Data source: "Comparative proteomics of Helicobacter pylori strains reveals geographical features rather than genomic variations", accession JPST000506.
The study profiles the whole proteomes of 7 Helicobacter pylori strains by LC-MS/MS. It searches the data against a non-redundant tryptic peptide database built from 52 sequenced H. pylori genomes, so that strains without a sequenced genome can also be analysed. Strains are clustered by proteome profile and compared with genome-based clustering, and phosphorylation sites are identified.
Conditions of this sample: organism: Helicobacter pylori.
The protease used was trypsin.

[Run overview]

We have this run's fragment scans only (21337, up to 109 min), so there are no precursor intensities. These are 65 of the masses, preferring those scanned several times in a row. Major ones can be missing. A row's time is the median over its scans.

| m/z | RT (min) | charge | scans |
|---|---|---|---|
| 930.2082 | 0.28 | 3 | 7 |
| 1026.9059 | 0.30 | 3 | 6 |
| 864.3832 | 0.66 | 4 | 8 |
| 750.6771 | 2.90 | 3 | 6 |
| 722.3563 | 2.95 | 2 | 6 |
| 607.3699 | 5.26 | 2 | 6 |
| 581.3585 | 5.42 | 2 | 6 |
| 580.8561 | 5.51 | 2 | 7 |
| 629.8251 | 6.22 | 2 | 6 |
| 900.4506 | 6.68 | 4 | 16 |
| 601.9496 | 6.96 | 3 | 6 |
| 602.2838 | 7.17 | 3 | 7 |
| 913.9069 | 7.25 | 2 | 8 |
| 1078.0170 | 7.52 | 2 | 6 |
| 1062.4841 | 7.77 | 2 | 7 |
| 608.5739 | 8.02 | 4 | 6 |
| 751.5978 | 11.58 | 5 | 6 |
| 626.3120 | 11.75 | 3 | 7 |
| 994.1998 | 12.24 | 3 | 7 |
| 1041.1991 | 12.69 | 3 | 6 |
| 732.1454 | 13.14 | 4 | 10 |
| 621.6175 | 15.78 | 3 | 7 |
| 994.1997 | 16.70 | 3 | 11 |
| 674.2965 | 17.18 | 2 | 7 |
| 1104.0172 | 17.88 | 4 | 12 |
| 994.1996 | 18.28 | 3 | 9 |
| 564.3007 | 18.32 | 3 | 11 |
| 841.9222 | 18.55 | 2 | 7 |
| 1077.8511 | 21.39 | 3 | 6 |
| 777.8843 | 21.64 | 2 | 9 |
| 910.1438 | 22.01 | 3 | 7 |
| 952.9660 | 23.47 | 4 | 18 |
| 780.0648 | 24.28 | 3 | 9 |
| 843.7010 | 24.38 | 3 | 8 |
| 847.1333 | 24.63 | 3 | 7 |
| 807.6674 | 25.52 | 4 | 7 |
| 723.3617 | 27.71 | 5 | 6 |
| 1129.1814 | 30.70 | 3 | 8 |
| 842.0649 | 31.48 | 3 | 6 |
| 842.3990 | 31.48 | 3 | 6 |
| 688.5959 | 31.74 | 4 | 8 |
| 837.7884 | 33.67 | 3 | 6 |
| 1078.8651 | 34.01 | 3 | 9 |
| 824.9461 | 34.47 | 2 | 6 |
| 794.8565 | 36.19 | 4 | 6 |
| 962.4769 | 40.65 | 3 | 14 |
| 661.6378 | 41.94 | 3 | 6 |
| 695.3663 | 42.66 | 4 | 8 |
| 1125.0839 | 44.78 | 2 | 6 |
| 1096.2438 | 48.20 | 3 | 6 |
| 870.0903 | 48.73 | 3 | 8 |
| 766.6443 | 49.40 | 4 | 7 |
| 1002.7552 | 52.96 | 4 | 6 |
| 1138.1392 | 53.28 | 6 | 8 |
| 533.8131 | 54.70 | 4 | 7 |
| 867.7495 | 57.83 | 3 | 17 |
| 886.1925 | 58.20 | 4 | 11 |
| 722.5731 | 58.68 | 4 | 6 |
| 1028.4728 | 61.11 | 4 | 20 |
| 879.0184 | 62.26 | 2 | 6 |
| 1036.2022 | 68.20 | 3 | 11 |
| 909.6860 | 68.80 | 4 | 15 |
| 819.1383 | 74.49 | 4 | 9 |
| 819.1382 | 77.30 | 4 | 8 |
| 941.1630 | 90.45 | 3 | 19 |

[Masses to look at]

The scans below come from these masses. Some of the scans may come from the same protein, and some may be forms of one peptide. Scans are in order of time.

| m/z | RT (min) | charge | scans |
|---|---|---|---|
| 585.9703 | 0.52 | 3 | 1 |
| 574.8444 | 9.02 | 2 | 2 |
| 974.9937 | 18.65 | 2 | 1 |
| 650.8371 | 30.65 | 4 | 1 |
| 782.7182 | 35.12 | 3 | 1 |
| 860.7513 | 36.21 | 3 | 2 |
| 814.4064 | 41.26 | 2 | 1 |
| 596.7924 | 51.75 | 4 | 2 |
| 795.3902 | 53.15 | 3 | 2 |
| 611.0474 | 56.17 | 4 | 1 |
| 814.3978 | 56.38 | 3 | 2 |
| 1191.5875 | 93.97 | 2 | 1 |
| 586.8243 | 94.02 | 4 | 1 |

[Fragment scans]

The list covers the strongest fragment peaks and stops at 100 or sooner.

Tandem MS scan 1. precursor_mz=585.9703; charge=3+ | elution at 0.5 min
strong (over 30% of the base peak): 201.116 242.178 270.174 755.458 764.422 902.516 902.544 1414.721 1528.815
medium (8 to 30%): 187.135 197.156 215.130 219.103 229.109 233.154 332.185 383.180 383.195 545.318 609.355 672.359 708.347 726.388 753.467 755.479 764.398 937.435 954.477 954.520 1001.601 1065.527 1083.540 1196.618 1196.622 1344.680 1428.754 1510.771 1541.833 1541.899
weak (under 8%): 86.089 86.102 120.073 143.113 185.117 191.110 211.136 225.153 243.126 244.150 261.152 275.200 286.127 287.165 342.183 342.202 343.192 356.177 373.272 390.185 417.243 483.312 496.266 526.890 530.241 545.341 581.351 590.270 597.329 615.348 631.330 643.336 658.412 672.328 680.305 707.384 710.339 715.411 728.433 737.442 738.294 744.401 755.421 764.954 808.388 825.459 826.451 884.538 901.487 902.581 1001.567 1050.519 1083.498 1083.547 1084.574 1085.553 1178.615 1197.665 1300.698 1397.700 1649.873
Proposed sequence: DILAFLEEVENHAKK, confident, 99%
Protein: DNA gyrase subunit B (gyrB, P55992)
Peak assignments: 483.312 y4, 726.388 y6, 825.459 y7, 1083.540 y9, 1196.622 y10, 672.359 y11(2+), 1414.721 y12, 764.422 y13(2+), 342.202 b3, 1065.527 y9-18, 1178.615 y10-18, 1397.700 y12-17, 1510.771 y13-17, 755.421 y13-18(2+)

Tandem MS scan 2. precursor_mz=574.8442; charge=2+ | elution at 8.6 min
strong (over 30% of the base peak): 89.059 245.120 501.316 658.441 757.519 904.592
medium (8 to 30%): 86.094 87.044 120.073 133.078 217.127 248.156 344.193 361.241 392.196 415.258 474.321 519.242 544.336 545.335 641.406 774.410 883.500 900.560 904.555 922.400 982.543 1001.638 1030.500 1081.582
Proposed sequence: FPFVIALLTK, confident, 99%
Protein: IS701 family transposase (BIZ48_03930, A0A1Q9J9N5)
Peak assignments: 248.156 y2, 361.241 y3, 474.321 y4, 658.441 y6, 757.519 y7, 904.592 y8, 1001.638 y9, 501.316 y9(2+), 392.196 b3, 641.406 y6-17, 344.193 int PFV, 86.094 imm. L/I

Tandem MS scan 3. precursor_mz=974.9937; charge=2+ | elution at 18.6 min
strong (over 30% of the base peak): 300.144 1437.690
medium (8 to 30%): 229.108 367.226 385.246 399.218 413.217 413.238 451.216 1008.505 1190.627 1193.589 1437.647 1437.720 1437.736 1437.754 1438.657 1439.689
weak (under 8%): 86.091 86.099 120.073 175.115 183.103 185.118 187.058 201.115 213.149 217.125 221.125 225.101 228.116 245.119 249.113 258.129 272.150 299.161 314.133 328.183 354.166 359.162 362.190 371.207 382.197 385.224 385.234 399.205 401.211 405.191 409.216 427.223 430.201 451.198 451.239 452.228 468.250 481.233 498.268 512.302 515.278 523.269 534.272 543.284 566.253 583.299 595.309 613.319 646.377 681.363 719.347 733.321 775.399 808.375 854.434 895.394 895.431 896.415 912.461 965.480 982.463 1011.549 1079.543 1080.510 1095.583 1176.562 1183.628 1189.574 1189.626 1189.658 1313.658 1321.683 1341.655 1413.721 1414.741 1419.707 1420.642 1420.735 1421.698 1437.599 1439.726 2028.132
Proposed sequence: IDAIVPFNALSLEDFER, confident, 98%
Protein: Chaperone protein ClpB (RGC53_04475, A0AAW8XIA8)
Peak assignments: 451.239 y3, 566.253 y4, 808.375 y6, 895.431 y7, 1008.505 y8, 1079.543 y9, 1193.589 y10, 1437.690 y12, 719.347 y12(2+), 413.238 b4, 512.302 b5, 1176.562 y10-17, 1419.707 y12-18, 385.246 a4

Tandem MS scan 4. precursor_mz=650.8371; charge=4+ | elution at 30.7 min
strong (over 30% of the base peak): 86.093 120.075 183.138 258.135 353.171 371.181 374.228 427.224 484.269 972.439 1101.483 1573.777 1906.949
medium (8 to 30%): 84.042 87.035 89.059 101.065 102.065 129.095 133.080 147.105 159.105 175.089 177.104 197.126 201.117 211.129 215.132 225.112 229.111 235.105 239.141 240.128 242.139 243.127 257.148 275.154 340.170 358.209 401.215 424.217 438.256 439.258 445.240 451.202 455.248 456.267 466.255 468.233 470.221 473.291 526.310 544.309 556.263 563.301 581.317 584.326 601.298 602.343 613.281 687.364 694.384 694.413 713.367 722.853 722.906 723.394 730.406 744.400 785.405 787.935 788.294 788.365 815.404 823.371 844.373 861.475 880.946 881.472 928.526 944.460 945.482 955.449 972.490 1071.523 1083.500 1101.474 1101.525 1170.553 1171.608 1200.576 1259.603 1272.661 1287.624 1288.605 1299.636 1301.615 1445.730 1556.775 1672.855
Proposed sequence: ELQIPLFSVEAIRENMQEVVQK, probable, 90%
Protein: Arginase (A0A6F8E8G8)
Peak assignments: 602.343 y5, 730.406 y6, 687.364 y11(2+), 1573.777 y13, 1672.855 y14, 1906.949 y16, 484.269 b4, 581.317 b5, 694.413 b6, 928.526 b8, 584.326 y5-18, 713.367 y6-17, 1556.775 y13-17, 945.482 y16-17(2+), 466.255 b4-18, 861.475 b15-18(2+)

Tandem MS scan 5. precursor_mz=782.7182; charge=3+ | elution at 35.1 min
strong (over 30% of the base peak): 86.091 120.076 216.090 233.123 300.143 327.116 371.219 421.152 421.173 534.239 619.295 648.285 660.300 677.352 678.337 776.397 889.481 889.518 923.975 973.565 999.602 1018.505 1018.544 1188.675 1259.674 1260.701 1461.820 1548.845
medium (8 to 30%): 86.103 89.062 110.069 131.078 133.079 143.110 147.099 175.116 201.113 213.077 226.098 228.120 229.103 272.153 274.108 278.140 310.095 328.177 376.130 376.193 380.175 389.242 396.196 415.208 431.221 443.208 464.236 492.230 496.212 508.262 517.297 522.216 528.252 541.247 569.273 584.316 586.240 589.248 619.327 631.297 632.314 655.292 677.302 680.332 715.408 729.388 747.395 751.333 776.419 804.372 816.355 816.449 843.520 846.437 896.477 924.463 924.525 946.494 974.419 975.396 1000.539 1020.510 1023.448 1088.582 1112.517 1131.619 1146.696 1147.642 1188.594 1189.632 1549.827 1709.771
Proposed sequence: (+57.02)-TFDLNPNDIAGLELVC(+57.02)QTLR, unlikely, 35%
Protein: 1-deoxy-D-xylulose-5-phosphate synthase (dxs, A0A7K1NZ76), if the peptide is right
Peak assignments: 175.116 y1, 677.352 y5, 776.419 y6, 889.481 y7, 1018.544 y8, 1131.619 y9, 1259.674 y11, 421.173 b3, 974.419 b8, 660.300 y5-17, 1000.539 y8-18

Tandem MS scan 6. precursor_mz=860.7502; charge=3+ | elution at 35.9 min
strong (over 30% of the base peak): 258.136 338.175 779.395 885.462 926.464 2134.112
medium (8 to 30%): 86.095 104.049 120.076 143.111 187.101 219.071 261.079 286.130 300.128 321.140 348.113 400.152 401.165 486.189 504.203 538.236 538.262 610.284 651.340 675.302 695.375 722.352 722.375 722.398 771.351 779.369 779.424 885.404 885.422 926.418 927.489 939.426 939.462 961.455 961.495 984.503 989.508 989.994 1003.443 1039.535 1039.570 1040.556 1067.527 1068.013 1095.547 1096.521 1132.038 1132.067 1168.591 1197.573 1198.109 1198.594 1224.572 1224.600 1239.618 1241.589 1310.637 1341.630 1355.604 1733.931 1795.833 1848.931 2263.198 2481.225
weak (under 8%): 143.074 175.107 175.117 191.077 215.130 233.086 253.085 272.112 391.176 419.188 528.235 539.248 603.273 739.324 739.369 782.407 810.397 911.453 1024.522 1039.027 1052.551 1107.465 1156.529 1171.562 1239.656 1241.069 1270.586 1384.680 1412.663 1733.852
Proposed sequence: VSMEGVEDRPGIAAEIFGALAEYR, confident, 99%
Protein: Aspartokinase (HK440_06825, A0AAE7APJ8)
Peak assignments: 175.117 y1, 338.175 y2, 538.262 y4, 651.340 y5, 722.375 y6, 779.395 y7, 926.464 y8, 1039.570 y9, 1168.591 y10, 1239.618 y11, 1310.637 y12, 1733.931 y16, 1848.931 y17, 989.508 y18(2+), 1039.027 y19(2+), 2134.112 y20, 1067.527 y20(2+), 1132.067 y21(2+), 1197.573 y22(2+), 2481.225 y23, 1241.069 y23(2+), 504.203 b5, 603.273 b6, 1003.443 b9, 1270.586 b12, 1341.630 b13, 1412.663 b14, 771.351 b15(2+), 486.189 b5-18, 1384.680 a14, 401.165 int GVED, 86.095 imm. L/I, 104.049 imm. M, 1039.535 y19(2+) iso1

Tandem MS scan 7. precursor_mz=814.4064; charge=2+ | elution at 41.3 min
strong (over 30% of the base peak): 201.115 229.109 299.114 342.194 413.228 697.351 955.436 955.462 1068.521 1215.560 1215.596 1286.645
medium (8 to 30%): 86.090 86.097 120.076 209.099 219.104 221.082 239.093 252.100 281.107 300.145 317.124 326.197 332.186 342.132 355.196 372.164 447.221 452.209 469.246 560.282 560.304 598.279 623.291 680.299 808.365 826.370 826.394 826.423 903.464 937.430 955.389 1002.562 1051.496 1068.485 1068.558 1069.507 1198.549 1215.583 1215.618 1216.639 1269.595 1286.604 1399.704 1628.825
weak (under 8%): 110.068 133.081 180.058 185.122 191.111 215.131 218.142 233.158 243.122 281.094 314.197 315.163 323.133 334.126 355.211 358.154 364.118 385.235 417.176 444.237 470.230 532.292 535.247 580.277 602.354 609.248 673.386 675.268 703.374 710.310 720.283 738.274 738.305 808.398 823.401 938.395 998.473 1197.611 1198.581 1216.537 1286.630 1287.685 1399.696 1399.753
Compared with scan 1, this peptide measures about 128.09 Da lighter. Recurring here: that scan's b3. Moved by the same mass: scan 1's y9 to 955.436 (y8 here), y10 to 1068.521 (y9 here), y12 to 1286.645 (y11 here).
Proposed sequence: DILAFLEEVENHAK, confident, 99%
Protein: DNA gyrase subunit B (gyrB, P55992)
Peak assignments: 355.211 y3, 469.246 y4, 598.279 y5, 697.351 y6, 826.394 y7, 955.436 y8, 1068.521 y9, 1215.596 y10, 1286.645 y11, 1399.704 y12, 342.194 b3, 413.228 b4, 560.304 b5, 673.386 b6, 580.277 y5-18, 808.398 y7-18, 937.430 y8-18, 938.395 y8-17, 1051.496 y9-17, 1198.581 y10-17, 1269.595 y11-17, 86.097 imm. L/I, 110.068 imm. H

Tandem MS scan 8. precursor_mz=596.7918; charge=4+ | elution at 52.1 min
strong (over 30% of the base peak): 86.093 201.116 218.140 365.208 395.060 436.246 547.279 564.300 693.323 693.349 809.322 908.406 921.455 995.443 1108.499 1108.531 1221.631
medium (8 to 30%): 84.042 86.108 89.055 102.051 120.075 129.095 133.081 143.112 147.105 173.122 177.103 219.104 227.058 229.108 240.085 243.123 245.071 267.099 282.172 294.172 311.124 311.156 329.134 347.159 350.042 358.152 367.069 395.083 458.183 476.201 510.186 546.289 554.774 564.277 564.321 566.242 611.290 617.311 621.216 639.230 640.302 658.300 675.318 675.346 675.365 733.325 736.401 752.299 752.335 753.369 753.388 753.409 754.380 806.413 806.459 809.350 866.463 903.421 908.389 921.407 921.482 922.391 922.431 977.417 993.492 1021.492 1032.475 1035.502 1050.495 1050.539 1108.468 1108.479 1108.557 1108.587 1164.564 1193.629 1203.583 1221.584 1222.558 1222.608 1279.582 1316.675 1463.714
Proposed sequence: LSVGIEHEQDLLEDLEQAFAK, probable, 90%
Protein: Cystathionine gamma-synthase (ECC12_03140, A0A438PVM0)
Peak assignments: 564.321 y5, 693.349 y6, 921.455 y8, 1050.495 y9, 736.401 b7, 993.492 b9, 1108.531 b10, 554.774 b10(2+), 1221.631 b11, 1463.714 b13, 547.279 y5-17, 675.346 y6-18, 1203.583 b11-18, 1316.675 b12-18

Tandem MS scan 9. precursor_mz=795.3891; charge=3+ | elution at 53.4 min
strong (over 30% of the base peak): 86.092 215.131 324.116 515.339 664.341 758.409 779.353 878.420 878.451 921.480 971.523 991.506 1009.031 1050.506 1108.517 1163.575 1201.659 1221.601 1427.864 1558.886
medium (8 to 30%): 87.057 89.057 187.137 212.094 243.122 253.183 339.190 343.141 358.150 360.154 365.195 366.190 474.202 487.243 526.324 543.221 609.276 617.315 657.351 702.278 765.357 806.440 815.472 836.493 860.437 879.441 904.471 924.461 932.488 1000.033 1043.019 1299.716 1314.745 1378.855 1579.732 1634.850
Proposed sequence: LSVGIEHEQDLLEDLEQAFAK, probable, 90%
Protein: Cystathionine gamma-synthase (ECC12_03140, A0A438PVM0)
Peak assignments: 806.440 y7, 921.480 y8, 1050.506 y9, 1163.575 y10, 1043.019 y18(2+), 1108.517 b10, 1221.601 b11

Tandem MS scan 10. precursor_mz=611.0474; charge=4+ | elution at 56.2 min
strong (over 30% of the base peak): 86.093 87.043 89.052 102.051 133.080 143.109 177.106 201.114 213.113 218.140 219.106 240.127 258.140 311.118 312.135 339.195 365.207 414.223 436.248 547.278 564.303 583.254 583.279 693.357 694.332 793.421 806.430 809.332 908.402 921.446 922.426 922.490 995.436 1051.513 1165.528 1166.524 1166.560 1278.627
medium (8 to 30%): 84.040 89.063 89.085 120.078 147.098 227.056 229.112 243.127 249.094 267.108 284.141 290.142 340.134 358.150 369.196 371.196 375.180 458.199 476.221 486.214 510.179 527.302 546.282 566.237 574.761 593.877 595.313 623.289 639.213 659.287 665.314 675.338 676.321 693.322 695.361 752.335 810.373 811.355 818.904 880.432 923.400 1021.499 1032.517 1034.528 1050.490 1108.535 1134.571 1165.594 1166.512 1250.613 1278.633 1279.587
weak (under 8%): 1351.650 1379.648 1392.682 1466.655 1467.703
Proposed sequence: (+57.02)-LSVGIEHEQDLLEDLEQAFAK, unlikely, 35%
Protein: Cystathionine gamma-synthase (ECC12_03140, A0A438PVM0), if the peptide is right
Peak assignments: 365.207 y3, 436.248 y4, 564.303 y5, 693.357 y6, 806.430 y7, 921.446 y8, 1050.490 y9, 258.140 b2, 414.223 b4, 527.302 b5, 793.421 b7, 1165.528 b10, 583.279 b10(2+), 1278.633 b11, 547.278 y5-17, 675.338 y6-18, 676.321 y6-17, 240.127 b2-18, 339.195 b3-18, 1032.517 b9-18, 574.761 b10-17(2+), 1250.613 a11, 486.214 int EQDL, 86.093 imm. L/I, 120.078 imm. F, 1166.524 b10 iso1

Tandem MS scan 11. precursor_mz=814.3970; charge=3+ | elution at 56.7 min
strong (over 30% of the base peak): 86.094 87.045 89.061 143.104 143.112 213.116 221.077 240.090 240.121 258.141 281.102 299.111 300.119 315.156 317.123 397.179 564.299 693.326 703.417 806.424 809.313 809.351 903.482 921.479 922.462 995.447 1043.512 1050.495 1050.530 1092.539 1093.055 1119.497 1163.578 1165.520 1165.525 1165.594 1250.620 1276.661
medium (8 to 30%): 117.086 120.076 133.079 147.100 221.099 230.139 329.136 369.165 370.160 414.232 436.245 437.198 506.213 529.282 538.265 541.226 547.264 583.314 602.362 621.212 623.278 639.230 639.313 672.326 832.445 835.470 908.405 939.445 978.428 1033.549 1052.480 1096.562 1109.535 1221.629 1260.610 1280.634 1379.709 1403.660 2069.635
Proposed sequence: (+57.02)-LSVGIEHEQDLLEDLEQAFAK, unlikely, 35%
Protein: Cystathionine gamma-synthase (ECC12_03140, A0A438PVM0), if the peptide is right
Peak assignments: 436.245 y4, 564.299 y5, 806.424 y7, 921.479 y8, 1050.495 y9, 1163.578 y10, 1276.661 y11, 1092.539 y19(2+), 258.141 b2, 414.232 b4, 922.462 b8, 1050.530 b9, 1165.525 b10, 939.445 b16(2+), 1260.610 b11-18, 86.094 imm. L/I

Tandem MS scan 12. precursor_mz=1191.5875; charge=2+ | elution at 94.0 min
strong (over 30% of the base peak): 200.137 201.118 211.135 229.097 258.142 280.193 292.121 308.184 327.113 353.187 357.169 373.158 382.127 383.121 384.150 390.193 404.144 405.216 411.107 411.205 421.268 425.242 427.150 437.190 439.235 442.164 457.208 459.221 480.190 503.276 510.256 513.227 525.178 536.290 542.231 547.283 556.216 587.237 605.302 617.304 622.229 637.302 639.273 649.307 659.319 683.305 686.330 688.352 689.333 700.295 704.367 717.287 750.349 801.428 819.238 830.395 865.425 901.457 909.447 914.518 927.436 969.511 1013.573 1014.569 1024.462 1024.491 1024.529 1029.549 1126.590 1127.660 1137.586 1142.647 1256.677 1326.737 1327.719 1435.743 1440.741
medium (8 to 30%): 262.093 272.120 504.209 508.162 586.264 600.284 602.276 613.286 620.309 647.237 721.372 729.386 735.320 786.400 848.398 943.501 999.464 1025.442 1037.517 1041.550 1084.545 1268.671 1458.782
Proposed sequence: ESNNPPLIDEMLDLLANINEK, probable, 90%
Protein: Arginine decarboxylase (AA973_04545, A0A1A9H900)
Peak assignments: 390.193 y3, 503.276 y4, 688.352 y6, 801.428 y7, 914.518 y8, 1029.549 y9, 1142.647 y10, 969.511 y17(2+), 542.231 b5, 639.273 b6, 865.425 b8, 258.142 y2-18, 600.284 y5-17, 1256.677 y11-17, 427.150 b4-18, 525.178 b5-17, 622.229 b6-17, 735.320 b7-17, 848.398 b8-17

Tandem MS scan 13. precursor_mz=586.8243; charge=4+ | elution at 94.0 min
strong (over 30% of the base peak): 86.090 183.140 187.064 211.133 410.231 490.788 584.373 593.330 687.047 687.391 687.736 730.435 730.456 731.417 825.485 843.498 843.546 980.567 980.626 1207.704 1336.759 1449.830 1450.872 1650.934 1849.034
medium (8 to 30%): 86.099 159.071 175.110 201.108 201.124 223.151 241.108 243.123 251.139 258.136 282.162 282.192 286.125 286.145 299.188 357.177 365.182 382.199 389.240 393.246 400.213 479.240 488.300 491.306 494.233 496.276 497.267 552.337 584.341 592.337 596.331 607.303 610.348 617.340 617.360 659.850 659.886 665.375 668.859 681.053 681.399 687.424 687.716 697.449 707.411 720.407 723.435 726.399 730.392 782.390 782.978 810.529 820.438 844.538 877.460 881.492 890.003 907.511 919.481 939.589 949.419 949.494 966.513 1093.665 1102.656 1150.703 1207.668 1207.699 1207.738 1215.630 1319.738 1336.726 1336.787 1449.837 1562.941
Proposed sequence: DAVPLAQSLVE(+14.02)GGIHIIEVTLR, possible, 60%
Protein: 2-dehydro-3-deoxy-phosphogluconate aldolase (F7218_06750, A0A7K1P1I2), if the peptide is right
Peak assignments: 617.360 y5, 730.456 y6, 843.546 y7, 1093.665 y9, 1150.703 y10, 1207.704 y11, 1449.837 y13, 1562.941 y14, 825.485 y15(2+), 1849.034 y17, 286.145 b3, 496.276 b5, 782.390 b8, 365.182 b4-18, 877.460 b9-18

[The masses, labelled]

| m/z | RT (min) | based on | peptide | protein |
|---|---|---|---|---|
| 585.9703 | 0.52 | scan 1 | DILAFLEEVENHAKK | gyrB |
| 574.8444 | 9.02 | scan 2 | FPFVIALLTK | IS701 family transposase (A0A1Q9J9N5) |
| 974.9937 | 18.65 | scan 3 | IDAIVPFNALSLEDFER | Chaperone protein ClpB (A0AAW8XIA8) |
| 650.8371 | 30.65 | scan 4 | ELQIPLFSVEAIRENMQEVVQK | Arginase (A0A6F8E8G8) |
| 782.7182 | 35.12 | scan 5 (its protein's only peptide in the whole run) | (+57.02)-TFDLNPNDIAGLELVC(+57.02)QTLR (only a guess) | dxs, if the peptide is right (rests on one peptide) |
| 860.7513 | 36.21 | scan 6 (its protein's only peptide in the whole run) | VSMEGVEDRPGIAAEIFGALAEYR | Aspartokinase (A0AAE7APJ8) (rests on one peptide) |
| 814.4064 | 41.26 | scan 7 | DILAFLEEVENHAK | gyrB |
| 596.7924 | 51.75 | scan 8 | LSVGIEHEQDLLEDLEQAFAK | Cystathionine gamma-synthase (A0A438PVM0) |
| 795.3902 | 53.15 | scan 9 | LSVGIEHEQDLLEDLEQAFAK | Cystathionine gamma-synthase (A0A438PVM0) |
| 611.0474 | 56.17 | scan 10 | (+57.02)-LSVGIEHEQDLLEDLEQAFAK (only a guess) | Cystathionine gamma-synthase (A0A438PVM0), if the peptide is right |
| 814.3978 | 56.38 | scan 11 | (+57.02)-LSVGIEHEQDLLEDLEQAFAK (only a guess) | Cystathionine gamma-synthase (A0A438PVM0), if the peptide is right |
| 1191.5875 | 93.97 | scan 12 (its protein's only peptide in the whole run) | ESNNPPLIDEMLDLLANINEK | Arginine decarboxylase (A0A1A9H900) (rests on one peptide) |
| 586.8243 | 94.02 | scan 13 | DAVPLAQSLVE(+14.02)GGIHIIEVTLR (uncertain) | 2-dehydro-3-deoxy-phosphogluconate aldolase (A0A7K1P1I2), if the peptide is right |

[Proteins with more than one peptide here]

- Scans 1 and 7: 2 peptides of DNA gyrase subunit B (gyrB, P55992). These scans cover residues 687-701 of its 773 residues.